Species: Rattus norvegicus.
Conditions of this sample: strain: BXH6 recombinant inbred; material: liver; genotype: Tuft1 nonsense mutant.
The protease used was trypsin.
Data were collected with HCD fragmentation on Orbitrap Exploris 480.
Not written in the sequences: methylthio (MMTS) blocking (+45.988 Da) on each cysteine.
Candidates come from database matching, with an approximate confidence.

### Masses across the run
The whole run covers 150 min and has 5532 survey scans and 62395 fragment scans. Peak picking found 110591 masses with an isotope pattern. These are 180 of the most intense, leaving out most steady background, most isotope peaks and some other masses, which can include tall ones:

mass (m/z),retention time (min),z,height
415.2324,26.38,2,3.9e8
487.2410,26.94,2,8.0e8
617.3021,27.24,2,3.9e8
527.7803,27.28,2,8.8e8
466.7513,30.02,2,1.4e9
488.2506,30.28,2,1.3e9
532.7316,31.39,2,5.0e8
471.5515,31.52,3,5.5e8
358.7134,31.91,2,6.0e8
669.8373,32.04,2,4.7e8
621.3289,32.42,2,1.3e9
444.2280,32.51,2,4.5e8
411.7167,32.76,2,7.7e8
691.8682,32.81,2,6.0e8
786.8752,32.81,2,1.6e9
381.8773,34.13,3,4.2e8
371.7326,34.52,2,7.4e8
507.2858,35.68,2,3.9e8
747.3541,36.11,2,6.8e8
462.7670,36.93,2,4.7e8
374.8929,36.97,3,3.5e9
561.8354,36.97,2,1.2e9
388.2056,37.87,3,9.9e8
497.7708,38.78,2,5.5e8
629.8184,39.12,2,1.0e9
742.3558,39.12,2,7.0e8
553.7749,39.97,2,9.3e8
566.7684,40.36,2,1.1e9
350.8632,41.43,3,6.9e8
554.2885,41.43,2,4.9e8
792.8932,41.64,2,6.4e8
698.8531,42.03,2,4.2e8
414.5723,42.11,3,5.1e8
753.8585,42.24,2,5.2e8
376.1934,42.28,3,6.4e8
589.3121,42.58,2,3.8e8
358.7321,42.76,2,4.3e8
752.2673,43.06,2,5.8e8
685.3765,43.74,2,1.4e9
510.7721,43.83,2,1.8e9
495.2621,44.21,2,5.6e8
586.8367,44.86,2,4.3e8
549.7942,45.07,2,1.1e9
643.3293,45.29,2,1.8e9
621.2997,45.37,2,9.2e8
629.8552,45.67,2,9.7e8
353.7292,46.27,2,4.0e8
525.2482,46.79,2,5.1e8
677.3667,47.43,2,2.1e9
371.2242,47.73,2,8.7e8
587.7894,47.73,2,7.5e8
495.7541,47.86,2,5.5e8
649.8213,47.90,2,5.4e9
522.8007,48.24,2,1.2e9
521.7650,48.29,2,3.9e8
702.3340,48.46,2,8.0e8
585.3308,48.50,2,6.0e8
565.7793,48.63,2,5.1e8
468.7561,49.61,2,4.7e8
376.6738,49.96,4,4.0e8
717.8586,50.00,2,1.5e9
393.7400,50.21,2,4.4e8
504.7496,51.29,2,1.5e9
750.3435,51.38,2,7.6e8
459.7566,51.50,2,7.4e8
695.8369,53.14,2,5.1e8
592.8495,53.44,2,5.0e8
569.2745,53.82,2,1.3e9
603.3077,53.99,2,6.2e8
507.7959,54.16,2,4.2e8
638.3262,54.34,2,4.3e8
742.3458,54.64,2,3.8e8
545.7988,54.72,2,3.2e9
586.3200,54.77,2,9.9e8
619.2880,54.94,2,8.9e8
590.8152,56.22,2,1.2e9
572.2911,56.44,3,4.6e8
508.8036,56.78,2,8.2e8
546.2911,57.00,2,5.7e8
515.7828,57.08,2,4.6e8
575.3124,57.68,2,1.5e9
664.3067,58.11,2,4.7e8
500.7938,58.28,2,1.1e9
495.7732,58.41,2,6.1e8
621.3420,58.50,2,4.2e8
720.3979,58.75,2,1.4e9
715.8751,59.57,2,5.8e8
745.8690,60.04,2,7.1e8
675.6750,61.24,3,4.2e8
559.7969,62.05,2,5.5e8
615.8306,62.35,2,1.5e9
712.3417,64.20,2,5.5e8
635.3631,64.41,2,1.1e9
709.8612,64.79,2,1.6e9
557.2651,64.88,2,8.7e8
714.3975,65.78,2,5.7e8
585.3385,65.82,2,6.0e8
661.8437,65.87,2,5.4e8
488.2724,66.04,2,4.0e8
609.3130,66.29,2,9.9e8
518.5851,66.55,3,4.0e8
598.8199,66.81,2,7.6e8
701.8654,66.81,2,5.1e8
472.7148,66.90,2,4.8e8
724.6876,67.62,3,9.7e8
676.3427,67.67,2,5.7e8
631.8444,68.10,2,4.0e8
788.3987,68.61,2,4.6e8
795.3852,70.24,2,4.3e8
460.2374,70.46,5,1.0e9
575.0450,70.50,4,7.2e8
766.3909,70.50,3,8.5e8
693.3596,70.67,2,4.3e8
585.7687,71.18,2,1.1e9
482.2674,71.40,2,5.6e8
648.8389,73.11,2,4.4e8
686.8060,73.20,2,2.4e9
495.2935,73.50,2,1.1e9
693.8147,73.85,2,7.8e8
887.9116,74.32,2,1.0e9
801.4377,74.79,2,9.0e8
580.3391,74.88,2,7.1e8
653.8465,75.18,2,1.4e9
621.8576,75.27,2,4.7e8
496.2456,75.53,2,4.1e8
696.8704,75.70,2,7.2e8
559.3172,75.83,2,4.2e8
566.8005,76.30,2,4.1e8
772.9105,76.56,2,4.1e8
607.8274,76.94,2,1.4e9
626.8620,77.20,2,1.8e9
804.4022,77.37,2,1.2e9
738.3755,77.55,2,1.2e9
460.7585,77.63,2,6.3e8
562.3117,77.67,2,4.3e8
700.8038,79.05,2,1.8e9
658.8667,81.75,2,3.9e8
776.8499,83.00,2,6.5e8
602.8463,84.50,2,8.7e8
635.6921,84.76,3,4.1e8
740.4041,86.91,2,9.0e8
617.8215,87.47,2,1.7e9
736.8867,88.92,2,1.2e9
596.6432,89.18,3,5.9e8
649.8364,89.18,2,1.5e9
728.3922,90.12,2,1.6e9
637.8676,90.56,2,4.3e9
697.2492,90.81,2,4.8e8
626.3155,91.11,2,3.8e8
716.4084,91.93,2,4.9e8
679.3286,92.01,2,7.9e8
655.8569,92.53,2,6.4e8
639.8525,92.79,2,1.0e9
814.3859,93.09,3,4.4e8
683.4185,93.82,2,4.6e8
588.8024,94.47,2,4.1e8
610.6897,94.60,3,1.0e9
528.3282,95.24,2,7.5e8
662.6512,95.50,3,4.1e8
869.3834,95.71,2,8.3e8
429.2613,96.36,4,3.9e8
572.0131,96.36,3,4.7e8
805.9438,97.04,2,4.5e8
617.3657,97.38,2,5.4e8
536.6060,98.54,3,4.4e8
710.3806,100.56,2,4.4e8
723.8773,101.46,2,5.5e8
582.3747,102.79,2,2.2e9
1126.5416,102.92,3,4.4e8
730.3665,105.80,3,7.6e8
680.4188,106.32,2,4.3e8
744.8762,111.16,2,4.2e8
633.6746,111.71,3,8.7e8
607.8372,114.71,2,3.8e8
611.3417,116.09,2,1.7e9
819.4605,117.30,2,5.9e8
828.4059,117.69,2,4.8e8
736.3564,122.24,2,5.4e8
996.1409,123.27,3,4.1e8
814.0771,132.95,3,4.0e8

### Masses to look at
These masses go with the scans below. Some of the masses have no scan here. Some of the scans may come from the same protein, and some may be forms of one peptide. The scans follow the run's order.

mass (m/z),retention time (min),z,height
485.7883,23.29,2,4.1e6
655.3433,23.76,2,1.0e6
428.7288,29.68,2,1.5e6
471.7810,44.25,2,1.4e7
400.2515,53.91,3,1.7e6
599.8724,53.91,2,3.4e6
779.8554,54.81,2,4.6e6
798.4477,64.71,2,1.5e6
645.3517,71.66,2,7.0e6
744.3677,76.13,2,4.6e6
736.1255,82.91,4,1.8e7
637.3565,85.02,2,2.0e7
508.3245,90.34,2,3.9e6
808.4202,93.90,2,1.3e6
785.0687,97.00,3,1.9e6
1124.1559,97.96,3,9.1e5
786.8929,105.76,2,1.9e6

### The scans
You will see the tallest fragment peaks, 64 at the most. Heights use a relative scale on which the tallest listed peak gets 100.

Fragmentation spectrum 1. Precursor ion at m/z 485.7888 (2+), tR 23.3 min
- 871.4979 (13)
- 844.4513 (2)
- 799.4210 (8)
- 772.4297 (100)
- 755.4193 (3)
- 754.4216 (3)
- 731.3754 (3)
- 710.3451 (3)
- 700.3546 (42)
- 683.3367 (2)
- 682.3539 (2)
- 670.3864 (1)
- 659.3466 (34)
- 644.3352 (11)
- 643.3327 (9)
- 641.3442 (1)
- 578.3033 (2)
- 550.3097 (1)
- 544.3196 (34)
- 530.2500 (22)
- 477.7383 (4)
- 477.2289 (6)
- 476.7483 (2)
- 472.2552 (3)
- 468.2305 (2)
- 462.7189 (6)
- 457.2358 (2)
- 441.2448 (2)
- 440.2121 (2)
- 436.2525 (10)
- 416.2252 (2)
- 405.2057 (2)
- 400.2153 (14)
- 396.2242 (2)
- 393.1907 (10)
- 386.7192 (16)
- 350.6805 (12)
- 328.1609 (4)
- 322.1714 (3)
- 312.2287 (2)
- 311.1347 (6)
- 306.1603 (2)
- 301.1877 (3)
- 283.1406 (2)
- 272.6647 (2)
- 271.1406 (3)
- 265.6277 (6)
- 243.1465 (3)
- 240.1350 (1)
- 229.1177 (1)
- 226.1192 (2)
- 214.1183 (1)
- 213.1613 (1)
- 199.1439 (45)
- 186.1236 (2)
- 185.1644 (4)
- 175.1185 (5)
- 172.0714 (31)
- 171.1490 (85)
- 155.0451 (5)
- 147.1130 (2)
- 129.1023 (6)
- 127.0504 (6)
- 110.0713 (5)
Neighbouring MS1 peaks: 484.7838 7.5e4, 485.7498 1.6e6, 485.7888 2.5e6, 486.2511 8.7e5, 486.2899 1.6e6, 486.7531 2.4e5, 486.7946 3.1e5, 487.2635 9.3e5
Sequence: VVLDSRPGK 99%
Protein: Prostaglandin reductase 2 (Ptgr2, Q5BK81)
Explained peaks: 147.1130 y1; 301.1877 y3; 544.3196 y5; 272.6647 y5²⁺; 659.3466 y6; 772.4297 y7; 386.7192 y7²⁺; 871.4979 y8; 436.2525 y8²⁺; 199.1439 b2; 312.2287 b3; 670.3864 b6; 129.1023 y1-H2O; 186.1236 y2-H2O; 754.4216 y7-H2O; 171.1490 a2; 185.1644 int(VL-CO); 213.1613 int(VL); 229.1177 int(LD)

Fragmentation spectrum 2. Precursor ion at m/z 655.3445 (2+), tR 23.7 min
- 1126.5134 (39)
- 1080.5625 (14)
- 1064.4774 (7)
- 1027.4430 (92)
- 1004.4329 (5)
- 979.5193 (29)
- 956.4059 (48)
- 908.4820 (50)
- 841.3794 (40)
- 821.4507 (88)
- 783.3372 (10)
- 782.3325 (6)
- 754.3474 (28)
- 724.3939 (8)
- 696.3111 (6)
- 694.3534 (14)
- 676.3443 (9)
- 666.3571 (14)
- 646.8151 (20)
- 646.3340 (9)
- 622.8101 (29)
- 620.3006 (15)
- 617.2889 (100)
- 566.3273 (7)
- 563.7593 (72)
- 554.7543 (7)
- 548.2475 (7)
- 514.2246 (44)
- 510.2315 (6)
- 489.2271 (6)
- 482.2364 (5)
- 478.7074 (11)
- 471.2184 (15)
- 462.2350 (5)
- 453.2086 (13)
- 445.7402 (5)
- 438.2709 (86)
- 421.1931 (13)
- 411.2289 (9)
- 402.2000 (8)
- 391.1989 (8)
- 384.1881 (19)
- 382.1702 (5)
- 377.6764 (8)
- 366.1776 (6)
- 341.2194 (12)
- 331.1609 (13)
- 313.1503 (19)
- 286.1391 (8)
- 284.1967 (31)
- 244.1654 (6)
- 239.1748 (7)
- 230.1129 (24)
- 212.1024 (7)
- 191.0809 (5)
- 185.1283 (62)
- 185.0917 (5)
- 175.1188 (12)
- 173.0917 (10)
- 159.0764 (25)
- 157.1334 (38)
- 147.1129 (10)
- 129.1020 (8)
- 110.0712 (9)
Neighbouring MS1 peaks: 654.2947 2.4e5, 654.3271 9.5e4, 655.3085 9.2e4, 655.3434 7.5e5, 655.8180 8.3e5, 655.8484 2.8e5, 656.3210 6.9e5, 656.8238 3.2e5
Sequence: TGATASPSAGAPPPK 99%
Protein: A-kinase anchor protein 1, mitochondrial (Akap1, O88884)
Explained peaks: 147.1129 y1; 244.1654 y2; 341.2194 y3; 438.2709 y4; 566.3273 y6; 724.3939 y8; 821.4507 y9; 411.2289 y9²⁺; 908.4820 y10; 979.5193 y11; 1080.5625 y12; 159.0764 b2; 230.1129 b3; 331.1609 b4; 402.2000 b5; 489.2271 b6; 129.1020 y1-H2O; 445.7402 y10-H2O²⁺; 212.1024 b3-H2O; 313.1503 b4-H2O; 384.1881 b5-H2O; 471.2184 b6-H2O; 646.3340 precursor-H2O²⁺

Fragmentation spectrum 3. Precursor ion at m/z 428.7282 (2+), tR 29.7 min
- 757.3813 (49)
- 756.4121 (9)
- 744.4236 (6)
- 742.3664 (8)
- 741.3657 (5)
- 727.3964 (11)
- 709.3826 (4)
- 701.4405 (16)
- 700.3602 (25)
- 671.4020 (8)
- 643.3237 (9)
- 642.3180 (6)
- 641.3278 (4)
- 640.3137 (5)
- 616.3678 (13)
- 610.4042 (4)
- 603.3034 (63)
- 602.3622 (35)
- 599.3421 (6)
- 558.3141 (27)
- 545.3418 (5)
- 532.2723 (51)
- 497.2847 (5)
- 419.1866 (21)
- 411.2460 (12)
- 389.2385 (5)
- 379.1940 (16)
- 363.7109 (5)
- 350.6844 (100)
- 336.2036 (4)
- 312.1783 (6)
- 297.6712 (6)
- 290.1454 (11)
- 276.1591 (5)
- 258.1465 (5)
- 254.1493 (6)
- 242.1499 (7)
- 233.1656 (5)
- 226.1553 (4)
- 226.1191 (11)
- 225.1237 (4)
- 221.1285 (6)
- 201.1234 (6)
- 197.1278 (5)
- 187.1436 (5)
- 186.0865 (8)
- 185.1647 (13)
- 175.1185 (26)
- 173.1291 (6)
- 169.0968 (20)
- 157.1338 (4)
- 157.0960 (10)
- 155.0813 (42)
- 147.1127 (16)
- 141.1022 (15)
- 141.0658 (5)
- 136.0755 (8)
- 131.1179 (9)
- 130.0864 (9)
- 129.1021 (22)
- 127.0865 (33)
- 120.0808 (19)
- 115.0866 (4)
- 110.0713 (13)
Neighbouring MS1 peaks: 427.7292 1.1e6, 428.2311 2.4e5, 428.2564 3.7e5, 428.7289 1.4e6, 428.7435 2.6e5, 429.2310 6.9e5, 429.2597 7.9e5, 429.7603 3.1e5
Sequence: VGPAIEDR 99%
Protein: A-kinase anchor protein 1, mitochondrial (Akap1, O88884)
Explained peaks: 175.1185 y1; 290.1454 y2; 419.1866 y3; 532.2723 y4; 603.3034 y5; 700.3602 y6; 350.6844 y6²⁺; 757.3813 y7; 379.1940 y7²⁺; 157.0960 b2; 254.1493 b3; 129.1021 a2; 226.1553 a3; 127.0865 int(GP-CO); 141.1022 int(PA-CO); 155.0813 int(GP); 169.0968 int(PA); 226.1191 int(GPA)

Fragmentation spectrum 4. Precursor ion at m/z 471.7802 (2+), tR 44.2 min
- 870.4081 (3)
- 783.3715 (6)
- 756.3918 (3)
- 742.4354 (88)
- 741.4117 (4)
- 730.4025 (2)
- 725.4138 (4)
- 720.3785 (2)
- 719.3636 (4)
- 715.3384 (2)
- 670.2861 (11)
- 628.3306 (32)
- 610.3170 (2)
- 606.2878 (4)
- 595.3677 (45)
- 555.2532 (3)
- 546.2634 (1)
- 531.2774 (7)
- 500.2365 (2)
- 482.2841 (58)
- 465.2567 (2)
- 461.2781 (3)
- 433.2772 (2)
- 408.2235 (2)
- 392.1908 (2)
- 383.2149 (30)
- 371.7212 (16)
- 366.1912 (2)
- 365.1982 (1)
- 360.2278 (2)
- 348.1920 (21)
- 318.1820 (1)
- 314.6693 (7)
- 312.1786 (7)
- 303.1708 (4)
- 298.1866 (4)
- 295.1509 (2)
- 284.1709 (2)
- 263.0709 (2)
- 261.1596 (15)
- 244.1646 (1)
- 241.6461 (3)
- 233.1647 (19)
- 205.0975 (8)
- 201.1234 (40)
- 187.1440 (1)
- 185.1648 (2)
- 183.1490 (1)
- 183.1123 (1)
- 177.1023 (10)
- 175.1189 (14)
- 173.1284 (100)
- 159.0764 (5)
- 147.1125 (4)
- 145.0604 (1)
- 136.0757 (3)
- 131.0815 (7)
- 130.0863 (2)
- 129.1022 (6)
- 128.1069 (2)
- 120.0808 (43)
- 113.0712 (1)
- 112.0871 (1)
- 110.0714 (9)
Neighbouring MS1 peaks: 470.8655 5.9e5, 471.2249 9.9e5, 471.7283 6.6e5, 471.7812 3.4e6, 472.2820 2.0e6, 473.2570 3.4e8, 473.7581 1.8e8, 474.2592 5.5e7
Sequence: SIFLVAHR 99%
Protein: Signal peptidase complex subunit 2 (Spcs2, D3ZD11)
Explained peaks: 175.1189 y1; 312.1786 y2; 383.2149 y3; 482.2841 y4; 241.6461 y4²⁺; 595.3677 y5; 298.1866 y5²⁺; 742.4354 y6; 371.7212 y6²⁺; 201.1234 b2; 348.1920 b3; 461.2781 b4; 295.1509 y2-NH3; 366.1912 y3-NH3; 465.2567 y4-NH3; 725.4138 y6-NH3; 183.1123 b2-H2O; 173.1284 a2; 233.1647 int(IF-CO); 261.1596 int(IF); 360.2278 int(FLV); 110.0714 Imm-H; 112.0871 Imm-R-NH3; 120.0808 Imm-F
Another precursor seems to contribute: ASLDM(ox)FNK, 2+, precursor 471.22. Ions: 147.1125 y1; 159.0764 b2; 408.2235 y3; 670.2861 y5; 783.3715 y6; 870.4081 y7

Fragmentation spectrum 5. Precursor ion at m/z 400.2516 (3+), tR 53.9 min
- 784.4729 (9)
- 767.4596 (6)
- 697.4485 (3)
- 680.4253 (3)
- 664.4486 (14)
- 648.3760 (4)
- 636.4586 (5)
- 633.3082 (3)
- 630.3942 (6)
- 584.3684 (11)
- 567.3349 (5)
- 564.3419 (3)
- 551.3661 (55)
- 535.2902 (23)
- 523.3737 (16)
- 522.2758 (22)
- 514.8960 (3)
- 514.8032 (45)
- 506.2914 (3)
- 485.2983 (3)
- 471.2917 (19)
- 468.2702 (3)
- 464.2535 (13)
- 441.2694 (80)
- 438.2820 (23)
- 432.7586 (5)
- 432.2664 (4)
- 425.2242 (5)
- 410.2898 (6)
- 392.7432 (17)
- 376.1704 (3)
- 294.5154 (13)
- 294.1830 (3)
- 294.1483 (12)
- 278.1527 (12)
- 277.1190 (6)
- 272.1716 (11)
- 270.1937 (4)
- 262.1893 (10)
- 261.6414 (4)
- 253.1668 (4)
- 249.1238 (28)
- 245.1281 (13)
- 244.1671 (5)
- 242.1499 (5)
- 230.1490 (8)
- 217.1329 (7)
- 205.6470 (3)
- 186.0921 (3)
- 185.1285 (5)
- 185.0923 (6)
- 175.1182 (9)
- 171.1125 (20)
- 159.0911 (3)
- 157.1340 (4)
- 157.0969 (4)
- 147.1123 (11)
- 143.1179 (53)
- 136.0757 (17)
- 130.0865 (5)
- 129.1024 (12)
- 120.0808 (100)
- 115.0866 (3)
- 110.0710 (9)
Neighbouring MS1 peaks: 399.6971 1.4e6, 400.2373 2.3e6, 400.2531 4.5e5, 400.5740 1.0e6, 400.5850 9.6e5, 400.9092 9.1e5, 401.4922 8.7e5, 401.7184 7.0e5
Sequence: LRPALLAGIM(ox)K 99%
Protein: Glutathione S-transferase kappa 1 (Gstk1, P24473)
Explained peaks: 147.1123 y1; 294.1483 y2; 464.2535 y4; 535.2902 y5; 648.3760 y6; 270.1937 b2; 438.2820 b4; 551.3661 b5; 664.4486 b6; 129.1024 y1-H2O; 130.0865 y1-NH3; 230.1490 y2-CH4SO; 277.1190 y2-NH3; 471.2917 y5-CH4SO; 253.1668 b2-NH3; 175.1182 b3-H2O²⁺; 410.2898 a4; 523.3737 a5; 636.4586 a6; 242.1499 int(LAG)

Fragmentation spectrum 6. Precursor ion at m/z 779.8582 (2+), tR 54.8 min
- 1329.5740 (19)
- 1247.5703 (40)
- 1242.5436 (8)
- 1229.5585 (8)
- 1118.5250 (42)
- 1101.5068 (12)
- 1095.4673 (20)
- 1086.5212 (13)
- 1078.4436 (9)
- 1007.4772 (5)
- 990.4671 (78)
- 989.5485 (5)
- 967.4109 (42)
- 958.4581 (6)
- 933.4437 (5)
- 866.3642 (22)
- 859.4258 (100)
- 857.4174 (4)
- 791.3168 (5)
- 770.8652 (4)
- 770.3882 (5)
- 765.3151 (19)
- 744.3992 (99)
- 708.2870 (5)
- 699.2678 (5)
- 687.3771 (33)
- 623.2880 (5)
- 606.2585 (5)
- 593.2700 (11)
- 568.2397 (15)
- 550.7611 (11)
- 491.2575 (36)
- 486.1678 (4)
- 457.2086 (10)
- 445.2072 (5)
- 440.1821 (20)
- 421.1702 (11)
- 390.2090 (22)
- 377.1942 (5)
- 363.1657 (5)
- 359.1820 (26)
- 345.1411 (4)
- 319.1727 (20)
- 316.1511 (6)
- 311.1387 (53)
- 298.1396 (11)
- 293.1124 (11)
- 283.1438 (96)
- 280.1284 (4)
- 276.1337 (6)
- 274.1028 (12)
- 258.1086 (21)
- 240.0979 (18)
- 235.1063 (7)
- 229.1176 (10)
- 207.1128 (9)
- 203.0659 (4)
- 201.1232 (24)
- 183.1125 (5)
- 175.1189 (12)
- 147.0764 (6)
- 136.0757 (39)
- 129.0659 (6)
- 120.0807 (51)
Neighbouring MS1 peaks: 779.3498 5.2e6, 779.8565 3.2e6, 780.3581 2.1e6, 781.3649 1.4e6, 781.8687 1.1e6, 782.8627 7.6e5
Sequence: SDAAQGATSASFNFGK 90%
Protein: Nuclear pore complex protein Nup50 (Nup50, O08587)
Explained peaks: 770.3882 y7; 857.4174 y8; 958.4581 y9; 1086.5212 y11; 203.0659 b2; 274.1028 b3; 345.1411 b4; 770.8652 precursor-H2O²⁺; 120.0807 Imm-F

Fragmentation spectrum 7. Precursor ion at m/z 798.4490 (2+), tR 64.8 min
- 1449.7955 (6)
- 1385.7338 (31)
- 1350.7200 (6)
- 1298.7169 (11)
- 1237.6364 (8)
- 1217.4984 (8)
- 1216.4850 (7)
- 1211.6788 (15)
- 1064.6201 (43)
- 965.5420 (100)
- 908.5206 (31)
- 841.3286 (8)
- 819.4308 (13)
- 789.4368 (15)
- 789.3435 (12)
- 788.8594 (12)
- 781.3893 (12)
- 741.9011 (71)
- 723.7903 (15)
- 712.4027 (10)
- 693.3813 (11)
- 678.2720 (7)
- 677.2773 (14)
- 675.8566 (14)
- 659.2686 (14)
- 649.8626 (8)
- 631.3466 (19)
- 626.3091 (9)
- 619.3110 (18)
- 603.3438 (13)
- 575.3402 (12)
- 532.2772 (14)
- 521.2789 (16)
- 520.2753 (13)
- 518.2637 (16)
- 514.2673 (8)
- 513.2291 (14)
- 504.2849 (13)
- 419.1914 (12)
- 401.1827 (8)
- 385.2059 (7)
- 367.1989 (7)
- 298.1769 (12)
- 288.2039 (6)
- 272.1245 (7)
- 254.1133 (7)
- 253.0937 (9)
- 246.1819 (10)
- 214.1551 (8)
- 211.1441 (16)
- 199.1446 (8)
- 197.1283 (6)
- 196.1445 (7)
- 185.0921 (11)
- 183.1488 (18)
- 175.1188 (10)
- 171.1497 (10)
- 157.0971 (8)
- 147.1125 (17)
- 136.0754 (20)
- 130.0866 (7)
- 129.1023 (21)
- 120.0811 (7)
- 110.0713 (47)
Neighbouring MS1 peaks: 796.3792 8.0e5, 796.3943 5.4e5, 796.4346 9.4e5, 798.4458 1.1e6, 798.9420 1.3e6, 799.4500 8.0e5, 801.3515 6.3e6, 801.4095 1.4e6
Sequence: LPSSFVGPVHSELVK 99%
Protein: A-kinase anchor protein 1, mitochondrial (Akap1, O88884)
Explained peaks: 147.1125 y1; 246.1819 y2; 575.3402 y5; 712.4027 y6; 908.5206 y8; 965.5420 y9; 1064.6201 y10; 1211.6788 y11; 1298.7169 y12; 649.8626 y12²⁺; 1385.7338 y13; 693.3813 y13²⁺; 741.9011 y14²⁺; 211.1441 b2; 298.1769 b3; 385.2059 b4; 532.2772 b5; 631.3466 b6; 1237.6364 b12; 619.3110 b12²⁺; 1350.7200 b13; 675.8566 b13²⁺; 1449.7955 b14; 129.1023 y1-H2O; 130.0866 y1-NH3; 367.1989 b4-H2O; 514.2673 b5-H2O; 183.1488 a2; 504.2849 a5; 789.4368 precursor-H2O²⁺; 157.0971 int(VG); 185.0921 int(PS); 197.1283 int(PV); 254.1133 int(PSS-H2O); 272.1245 int(PSS); 419.1914 int(PSSF); 518.2637 int(PSSFV); 110.0713 Imm-H; 120.0811 Imm-F

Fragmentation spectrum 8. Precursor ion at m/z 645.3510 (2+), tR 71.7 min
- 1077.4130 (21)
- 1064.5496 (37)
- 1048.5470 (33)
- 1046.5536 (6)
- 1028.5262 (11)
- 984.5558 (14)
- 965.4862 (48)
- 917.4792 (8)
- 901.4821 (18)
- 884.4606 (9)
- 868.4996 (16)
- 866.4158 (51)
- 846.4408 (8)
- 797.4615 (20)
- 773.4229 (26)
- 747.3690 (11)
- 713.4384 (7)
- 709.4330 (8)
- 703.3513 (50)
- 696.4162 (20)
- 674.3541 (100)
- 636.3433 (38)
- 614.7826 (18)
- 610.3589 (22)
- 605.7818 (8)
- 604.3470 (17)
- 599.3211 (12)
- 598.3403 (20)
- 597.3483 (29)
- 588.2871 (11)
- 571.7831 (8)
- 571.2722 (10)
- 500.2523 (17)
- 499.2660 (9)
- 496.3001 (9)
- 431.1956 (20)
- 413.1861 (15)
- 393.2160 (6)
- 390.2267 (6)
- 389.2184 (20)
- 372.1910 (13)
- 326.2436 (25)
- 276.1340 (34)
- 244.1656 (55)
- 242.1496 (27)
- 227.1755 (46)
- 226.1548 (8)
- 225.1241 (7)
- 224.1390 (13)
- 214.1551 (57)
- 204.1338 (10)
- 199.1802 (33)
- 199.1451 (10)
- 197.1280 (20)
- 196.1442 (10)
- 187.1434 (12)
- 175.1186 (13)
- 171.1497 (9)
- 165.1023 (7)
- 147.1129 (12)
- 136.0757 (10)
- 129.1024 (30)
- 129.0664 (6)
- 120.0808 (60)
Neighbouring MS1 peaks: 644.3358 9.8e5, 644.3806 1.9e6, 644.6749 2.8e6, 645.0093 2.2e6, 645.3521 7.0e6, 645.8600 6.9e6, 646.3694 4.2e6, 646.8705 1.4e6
Sequence: QLFQVPM(ox)SVPK 99%
Protein: Glutathione S-transferase kappa 1 (Gstk1, P24473)
Explained peaks: 147.1129 y1; 244.1656 y2; 674.3541 y6; 773.4229 y7; 901.4821 y8; 1048.5470 y9; 242.1496 b2; 389.2184 b3; 129.1024 y1-H2O; 226.1548 y2-H2O; 610.3589 y6-CH4SO; 884.4606 y8-NH3; 984.5558 y9-CH4SO; 224.1390 b2-H2O; 225.1241 b2-NH3; 372.1910 b3-NH3; 499.2660 b4-H2O; 500.2523 b4-NH3; 598.3403 b5-H2O; 599.3211 b5-NH3; 1028.5262 b9-H2O; 214.1551 a2; 636.3433 precursor-H2O²⁺; 197.1280 int(VP); 276.1340 int(FQ); 431.1956 int(VPM(ox)S); 120.0808 Imm-F

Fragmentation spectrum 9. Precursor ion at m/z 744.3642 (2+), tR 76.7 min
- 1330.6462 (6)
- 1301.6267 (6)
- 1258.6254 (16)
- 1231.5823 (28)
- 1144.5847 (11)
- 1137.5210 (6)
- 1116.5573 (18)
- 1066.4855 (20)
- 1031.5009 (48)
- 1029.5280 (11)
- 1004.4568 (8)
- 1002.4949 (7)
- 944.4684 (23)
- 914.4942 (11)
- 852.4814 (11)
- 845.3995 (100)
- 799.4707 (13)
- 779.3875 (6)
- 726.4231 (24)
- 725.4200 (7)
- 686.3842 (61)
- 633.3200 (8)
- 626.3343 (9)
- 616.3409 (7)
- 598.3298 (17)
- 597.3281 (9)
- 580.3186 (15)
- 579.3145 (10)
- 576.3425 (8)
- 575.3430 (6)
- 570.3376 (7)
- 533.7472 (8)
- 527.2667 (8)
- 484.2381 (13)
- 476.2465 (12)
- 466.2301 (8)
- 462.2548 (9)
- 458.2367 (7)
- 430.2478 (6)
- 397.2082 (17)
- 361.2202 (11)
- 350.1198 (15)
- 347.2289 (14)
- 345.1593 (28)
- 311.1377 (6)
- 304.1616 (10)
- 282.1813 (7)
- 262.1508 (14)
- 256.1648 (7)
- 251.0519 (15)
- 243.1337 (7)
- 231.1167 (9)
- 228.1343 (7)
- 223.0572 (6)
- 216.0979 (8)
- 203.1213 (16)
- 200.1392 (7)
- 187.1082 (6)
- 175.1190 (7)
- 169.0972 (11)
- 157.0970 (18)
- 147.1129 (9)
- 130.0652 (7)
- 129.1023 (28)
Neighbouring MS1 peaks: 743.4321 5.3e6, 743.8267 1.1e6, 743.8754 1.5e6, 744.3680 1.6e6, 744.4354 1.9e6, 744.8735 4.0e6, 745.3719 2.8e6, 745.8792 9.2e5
Sequence: VSGSGCVYLQTSLK 90%
Protein: Alpha-1-macroglobulin (A1m, Q63041)
Explained peaks: 147.1129 y1; 347.2289 y3; 576.3425 y5; 852.4814 y7; 1301.6267 y12; 187.1082 b2; 129.1023 y1-H2O; 169.0972 b2-H2O
Another precursor seems to contribute: MVNLSVPDTIDER, 2+, precursor 744.87. Ions: 175.1190 y1; 231.1167 b2; 304.1616 y2; 345.1593 b3; 633.3200 y5; 845.3995 y7; 944.4684 y8; 1031.5009 y9; 1144.5847 y10; 1258.6254 y11

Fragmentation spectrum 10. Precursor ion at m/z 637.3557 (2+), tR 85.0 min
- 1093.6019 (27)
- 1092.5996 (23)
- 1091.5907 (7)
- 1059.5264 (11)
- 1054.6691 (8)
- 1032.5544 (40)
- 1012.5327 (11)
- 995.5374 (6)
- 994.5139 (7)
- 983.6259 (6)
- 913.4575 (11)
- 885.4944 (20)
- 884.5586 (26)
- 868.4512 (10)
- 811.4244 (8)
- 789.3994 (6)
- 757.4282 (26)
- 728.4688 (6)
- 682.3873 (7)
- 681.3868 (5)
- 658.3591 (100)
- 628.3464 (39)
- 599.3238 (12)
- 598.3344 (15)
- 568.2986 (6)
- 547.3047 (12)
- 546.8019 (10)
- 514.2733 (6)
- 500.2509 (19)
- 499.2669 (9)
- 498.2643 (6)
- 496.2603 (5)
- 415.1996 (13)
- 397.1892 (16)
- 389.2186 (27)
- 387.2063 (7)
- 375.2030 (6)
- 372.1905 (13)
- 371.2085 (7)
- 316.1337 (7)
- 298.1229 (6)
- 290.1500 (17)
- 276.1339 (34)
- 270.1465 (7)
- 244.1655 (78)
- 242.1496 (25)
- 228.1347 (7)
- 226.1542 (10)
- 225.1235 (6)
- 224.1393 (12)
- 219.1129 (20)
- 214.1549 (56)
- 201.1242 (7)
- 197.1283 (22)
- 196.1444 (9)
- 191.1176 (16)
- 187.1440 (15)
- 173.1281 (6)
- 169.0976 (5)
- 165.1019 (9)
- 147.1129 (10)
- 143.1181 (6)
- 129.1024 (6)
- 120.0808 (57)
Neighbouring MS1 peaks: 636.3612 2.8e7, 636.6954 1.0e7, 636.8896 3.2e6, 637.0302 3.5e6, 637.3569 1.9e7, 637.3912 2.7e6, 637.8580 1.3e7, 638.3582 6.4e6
Relative to scan 8, this peptide measures about 15.99 Da lighter. Recurring here: scan 8's b2, b3, y1 and y2. Moved by the same mass: that scan's y6 to 658.3591, y7 to 757.4282, y8 to 885.4944, y9 to 1032.5544.
Sequence: QLFQVPMSVPK 99%
Protein: Glutathione S-transferase kappa 1 (Gstk1, P24473)
Explained peaks: 147.1129 y1; 244.1655 y2; 658.3591 y6; 757.4282 y7; 885.4944 y8; 1032.5544 y9; 242.1496 b2; 389.2186 b3; 129.1024 y1-H2O; 226.1542 y2-H2O; 224.1393 b2-H2O; 225.1235 b2-NH3; 371.2085 b3-H2O; 372.1905 b3-NH3; 499.2669 b4-H2O; 500.2509 b4-NH3; 598.3344 b5-H2O; 599.3238 b5-NH3; 913.4575 b8-H2O; 1012.5327 b9-H2O; 214.1549 a2; 628.3464 precursor-H2O²⁺; 197.1283 int(VP); 228.1347 int(QV); 276.1339 int(FQ); 298.1229 int(PMS-H2O); 316.1337 int(PMS); 375.2030 int(FQV); 415.1996 int(VPMS); 120.0808 Imm-F

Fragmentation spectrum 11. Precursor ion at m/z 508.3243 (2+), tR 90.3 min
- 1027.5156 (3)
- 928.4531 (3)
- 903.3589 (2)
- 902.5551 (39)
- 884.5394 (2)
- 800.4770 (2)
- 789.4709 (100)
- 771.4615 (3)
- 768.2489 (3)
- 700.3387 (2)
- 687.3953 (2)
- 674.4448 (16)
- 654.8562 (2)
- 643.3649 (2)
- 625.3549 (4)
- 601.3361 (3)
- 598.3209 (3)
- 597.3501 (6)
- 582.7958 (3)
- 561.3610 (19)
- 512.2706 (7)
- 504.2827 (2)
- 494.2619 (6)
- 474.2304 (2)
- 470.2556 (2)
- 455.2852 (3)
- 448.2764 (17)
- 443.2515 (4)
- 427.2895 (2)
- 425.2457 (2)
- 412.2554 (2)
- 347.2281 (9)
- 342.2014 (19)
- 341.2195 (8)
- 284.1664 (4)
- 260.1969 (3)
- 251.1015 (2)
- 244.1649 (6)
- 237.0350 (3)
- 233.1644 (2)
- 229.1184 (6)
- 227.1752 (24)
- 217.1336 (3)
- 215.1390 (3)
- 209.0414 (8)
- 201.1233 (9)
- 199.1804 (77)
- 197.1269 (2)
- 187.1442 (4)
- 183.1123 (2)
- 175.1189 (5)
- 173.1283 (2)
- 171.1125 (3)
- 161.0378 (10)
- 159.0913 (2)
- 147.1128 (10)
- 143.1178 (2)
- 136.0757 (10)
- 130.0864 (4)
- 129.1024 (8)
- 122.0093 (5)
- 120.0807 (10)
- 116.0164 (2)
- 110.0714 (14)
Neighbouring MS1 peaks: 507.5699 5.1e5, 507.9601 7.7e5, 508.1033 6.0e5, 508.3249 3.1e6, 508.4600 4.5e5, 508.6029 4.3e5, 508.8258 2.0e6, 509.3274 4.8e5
Sequence: ILDIITSLK 99%
Protein: Beta-hexosaminidase subunit beta (Hexb, Q6AXR4)
Explained peaks: 147.1128 y1; 260.1969 y2; 347.2281 y3; 448.2764 y4; 561.3610 y5; 674.4448 y6; 789.4709 y7; 902.5551 y8; 227.1752 b2; 342.2014 b3; 455.2852 b4; 129.1024 y1-H2O; 130.0864 y1-NH3; 771.4615 y7-H2O; 884.5394 y8-H2O; 199.1804 a2; 427.2895 a4; 173.1283 int(SL-CO); 183.1123 int(SL-H2O); 187.1442 int(IT-CO); 197.1269 int(IT-H2O); 201.1233 int(SL); 215.1390 int(IT); 229.1184 int(LD); 443.2515 int(DIIT)

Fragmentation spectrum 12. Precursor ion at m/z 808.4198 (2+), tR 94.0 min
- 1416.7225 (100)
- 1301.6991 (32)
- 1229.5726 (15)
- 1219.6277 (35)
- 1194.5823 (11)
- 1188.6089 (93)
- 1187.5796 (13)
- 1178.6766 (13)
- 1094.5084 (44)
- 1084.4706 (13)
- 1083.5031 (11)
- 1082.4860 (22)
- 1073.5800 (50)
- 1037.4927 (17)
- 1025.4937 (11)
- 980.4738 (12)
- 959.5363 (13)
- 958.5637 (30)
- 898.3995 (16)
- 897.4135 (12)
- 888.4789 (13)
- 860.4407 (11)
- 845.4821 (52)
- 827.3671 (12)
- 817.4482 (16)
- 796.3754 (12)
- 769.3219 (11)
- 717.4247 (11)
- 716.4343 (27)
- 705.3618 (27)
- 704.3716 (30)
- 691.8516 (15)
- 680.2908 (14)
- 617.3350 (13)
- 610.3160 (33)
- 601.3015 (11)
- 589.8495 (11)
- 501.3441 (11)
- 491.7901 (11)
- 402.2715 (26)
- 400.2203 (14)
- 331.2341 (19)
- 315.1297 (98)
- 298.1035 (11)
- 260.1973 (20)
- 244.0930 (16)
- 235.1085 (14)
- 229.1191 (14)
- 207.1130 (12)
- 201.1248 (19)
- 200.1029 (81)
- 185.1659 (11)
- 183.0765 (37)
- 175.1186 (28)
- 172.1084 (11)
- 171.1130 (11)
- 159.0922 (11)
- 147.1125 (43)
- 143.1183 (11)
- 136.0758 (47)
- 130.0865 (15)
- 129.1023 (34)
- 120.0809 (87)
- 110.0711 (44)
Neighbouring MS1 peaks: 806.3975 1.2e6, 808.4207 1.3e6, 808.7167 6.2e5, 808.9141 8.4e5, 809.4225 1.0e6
Sequence: AQDLDDLENTVAALK 99%
Protein: Leucine zipper transcription factor-like protein 1 (Lztfl1, Q562C6)
Explained peaks: 147.1125 y1; 260.1973 y2; 331.2341 y3; 402.2715 y4; 501.3441 y5; 716.4343 y7; 845.4821 y8; 958.5637 y9; 1073.5800 y10; 1188.6089 y11; 1301.6991 y12; 1416.7225 y13; 200.1029 b2; 315.1297 b3; 129.1023 y1-H2O; 130.0865 y1-NH3; 183.0765 b2-NH3; 298.1035 b3-NH3; 172.1084 a2; 143.1183 int(VA-CO); 171.1130 int(VA); 201.1248 int(TV); 229.1191 int(DL); 244.0930 int(QD)

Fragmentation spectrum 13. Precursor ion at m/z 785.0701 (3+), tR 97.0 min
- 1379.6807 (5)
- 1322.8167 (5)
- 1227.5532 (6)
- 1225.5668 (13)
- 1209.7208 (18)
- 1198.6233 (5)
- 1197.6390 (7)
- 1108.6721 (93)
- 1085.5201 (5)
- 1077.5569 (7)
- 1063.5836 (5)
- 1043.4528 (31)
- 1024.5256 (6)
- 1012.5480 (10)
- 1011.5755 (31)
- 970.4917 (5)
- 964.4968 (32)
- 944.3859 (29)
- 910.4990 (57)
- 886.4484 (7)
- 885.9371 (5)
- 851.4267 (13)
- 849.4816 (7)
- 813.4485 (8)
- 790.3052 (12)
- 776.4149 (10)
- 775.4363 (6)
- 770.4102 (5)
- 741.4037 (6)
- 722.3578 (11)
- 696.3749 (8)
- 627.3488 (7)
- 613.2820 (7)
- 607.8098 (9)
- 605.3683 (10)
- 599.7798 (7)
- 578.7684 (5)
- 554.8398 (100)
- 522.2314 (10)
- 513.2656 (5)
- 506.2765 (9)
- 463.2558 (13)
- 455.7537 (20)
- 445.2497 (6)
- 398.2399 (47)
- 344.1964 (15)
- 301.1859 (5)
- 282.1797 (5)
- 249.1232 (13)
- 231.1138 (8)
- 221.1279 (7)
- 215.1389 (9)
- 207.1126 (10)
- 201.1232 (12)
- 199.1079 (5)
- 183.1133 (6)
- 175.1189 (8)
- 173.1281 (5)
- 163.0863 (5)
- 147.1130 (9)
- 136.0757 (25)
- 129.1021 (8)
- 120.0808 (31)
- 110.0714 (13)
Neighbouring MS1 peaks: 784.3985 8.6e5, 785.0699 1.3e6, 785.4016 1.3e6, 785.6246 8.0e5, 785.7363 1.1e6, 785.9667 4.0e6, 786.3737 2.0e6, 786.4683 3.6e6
Sequence: LPTEEACPGVLSVTPSVTQPPGK 98%
Protein: A-kinase anchor protein 1, mitochondrial (Akap1, O88884)
Explained peaks: 147.1130 y1; 301.1859 y3; 398.2399 y4; 627.3488 y6; 813.4485 y8; 910.4990 y9; 455.7537 y9²⁺; 506.2765 y10²⁺; 1197.6390 y12; 790.3052 b7; 944.3859 b9; 1043.4528 b10; 129.1021 y1-H2O; 1225.5668 b12-H2O; 513.2656 int(PSVTQ)

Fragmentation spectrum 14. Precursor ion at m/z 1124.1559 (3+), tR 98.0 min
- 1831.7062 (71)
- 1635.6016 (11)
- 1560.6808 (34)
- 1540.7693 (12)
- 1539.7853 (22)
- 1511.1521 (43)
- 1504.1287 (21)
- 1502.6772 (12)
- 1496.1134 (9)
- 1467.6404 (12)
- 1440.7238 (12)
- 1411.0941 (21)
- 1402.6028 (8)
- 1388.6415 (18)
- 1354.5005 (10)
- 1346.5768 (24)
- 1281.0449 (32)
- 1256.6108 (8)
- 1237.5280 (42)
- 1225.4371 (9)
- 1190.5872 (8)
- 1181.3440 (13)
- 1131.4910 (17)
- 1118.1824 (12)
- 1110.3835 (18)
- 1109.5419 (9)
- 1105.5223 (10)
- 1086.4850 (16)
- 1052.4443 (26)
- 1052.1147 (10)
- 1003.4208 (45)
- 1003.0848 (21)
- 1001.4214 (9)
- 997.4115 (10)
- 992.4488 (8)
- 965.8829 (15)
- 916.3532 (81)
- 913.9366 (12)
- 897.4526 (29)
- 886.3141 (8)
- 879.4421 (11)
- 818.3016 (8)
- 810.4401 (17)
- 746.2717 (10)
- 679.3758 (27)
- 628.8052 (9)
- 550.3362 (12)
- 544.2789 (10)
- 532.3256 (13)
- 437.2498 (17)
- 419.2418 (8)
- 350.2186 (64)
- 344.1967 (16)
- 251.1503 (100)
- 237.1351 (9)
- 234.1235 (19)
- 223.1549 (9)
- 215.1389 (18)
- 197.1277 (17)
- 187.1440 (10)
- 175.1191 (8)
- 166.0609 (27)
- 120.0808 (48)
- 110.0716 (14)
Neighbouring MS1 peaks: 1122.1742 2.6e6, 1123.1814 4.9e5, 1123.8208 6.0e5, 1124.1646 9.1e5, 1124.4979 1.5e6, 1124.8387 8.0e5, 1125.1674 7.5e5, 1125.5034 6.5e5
Sequence: IHVSLEMSPDFLAVPVGSHEDSHCICGNER 90%
Protein: Alpha-1-macroglobulin (A1m, Q63041)
Explained peaks: 175.1191 y1; 886.3141 y7; 1110.3835 y9; 1225.4371 y10; 746.2717 y12²⁺; 1635.6016 y14; 818.3016 y14²⁺; 1831.7062 y16; 916.3532 y16²⁺; 965.8829 y17²⁺; 1001.4214 y18²⁺; 1131.4910 y20²⁺; 1237.5280 y22²⁺; 1281.0449 y23²⁺; 1346.5768 y24²⁺; 1411.0941 y25²⁺; 1467.6404 y26²⁺; 1511.1521 y27²⁺; 1560.6808 y28²⁺; 251.1503 b2; 350.2186 b3; 437.2498 b4; 550.3362 b5; 679.3758 b6; 897.4526 b8; 1109.5419 b10; 1256.6108 b11; 628.8052 b11²⁺; 1440.7238 b13; 1539.7853 b14; 419.2418 b4-H2O; 532.3256 b5-H2O; 879.4421 b8-H2O; 223.1549 a2; 1118.1824 precursor-H2O³⁺; 197.1277 int(VP); 237.1351 int(HV); 544.2789 int(PDFLA); 110.0716 Imm-H; 120.0808 Imm-F

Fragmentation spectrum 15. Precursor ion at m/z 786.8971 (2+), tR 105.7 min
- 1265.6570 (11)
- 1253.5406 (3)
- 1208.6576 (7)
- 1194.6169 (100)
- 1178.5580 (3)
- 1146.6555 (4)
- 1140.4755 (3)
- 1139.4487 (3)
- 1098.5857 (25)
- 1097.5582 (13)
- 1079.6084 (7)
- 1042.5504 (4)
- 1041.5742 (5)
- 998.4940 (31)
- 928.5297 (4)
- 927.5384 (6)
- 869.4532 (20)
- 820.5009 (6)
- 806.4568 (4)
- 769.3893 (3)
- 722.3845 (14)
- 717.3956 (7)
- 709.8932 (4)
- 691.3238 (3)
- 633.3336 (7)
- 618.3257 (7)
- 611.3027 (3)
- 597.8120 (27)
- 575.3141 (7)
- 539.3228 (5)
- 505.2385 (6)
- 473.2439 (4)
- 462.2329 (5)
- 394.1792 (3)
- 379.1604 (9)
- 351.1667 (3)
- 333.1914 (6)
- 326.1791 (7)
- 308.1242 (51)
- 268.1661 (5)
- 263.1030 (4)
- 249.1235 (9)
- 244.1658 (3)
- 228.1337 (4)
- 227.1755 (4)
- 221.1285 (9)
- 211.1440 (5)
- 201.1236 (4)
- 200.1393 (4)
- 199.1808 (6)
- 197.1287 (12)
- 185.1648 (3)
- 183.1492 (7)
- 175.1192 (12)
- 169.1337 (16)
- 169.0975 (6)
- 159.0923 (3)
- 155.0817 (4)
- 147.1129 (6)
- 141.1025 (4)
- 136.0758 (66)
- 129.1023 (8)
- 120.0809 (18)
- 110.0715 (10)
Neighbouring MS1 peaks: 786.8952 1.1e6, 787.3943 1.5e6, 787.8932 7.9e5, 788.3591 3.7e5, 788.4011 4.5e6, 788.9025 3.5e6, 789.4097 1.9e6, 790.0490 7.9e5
Sequence: SGYAPVEFFLEGTR 90%
Protein: Dihydroxyacetone phosphate acyltransferase (Gnpat, Q9ES71)
Explained peaks: 175.1192 y1; 333.1914 y3; 462.2329 y4; 575.3141 y5; 722.3845 y6; 869.4532 y7; 998.4940 y8; 1097.5582 y9; 1194.6169 y10; 597.8120 y10²⁺; 1265.6570 y11; 633.3336 y11²⁺; 308.1242 b3; 379.1604 b4; 351.1667 a4; 169.1337 int(PV-CO); 197.1287 int(PV); 473.2439 int(PVEF); 120.0809 Imm-F; 136.0758 Imm-Y
Another precursor seems to contribute: APVSALPLAPNNLGGGPIVLGGESR, 3+, precursor 786.11. Ions: 169.0975 b2; 268.1661 b3; 505.2385 y5; 539.3228 b6; 618.3257 y6; 1041.5742 y11; 1098.5857 y12

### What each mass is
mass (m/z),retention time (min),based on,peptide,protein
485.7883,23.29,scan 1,VVLDSRPGK,Ptgr2
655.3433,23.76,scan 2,TGATASPSAGAPPPK,Akap1
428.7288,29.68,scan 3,VGPAIEDR,Akap1
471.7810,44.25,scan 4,SIFLVAHR,Spcs2
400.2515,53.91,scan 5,LRPALLAGIM(ox)K,Gstk1
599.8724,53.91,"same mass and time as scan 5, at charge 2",LRPALLAGIM(ox)K,Gstk1
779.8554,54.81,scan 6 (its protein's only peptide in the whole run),SDAAQGATSASFNFGK,Nup50 (rests on one peptide)
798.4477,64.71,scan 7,LPSSFVGPVHSELVK,Akap1
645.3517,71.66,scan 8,QLFQVPM(ox)SVPK,Gstk1
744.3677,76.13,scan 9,VSGSGCVYLQTSLK,A1m
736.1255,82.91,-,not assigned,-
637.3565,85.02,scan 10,QLFQVPMSVPK,Gstk1
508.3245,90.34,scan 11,ILDIITSLK,Hexb
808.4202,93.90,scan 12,AQDLDDLENTVAALK,Lztfl1
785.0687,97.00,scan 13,LPTEEACPGVLSVTPSVTQPPGK,Akap1
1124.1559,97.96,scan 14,IHVSLEMSPDFLAVPVGSHEDSHCICGNER,A1m
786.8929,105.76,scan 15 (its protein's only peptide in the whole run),SGYAPVEFFLEGTR,Gnpat (rests on one peptide)

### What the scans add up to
- Scans 2, 3, 7 and 13: 4 peptides of A-kinase anchor protein 1, mitochondrial (Akap1, O88884). These scans cover residues 45-75, 256-270 and 370-384 of its 854 residues.
- Scans 5, 8 and 10: 2 peptides of Glutathione S-transferase kappa 1 (Gstk1, P24473). These scans cover residues 39-49 and 75-85 of its 226 residues.
- Scans 9 and 14: 2 peptides of Alpha-1-macroglobulin (A1m, Q63041). These scans cover residues 838-867 and 1339-1352 of its 1500 residues.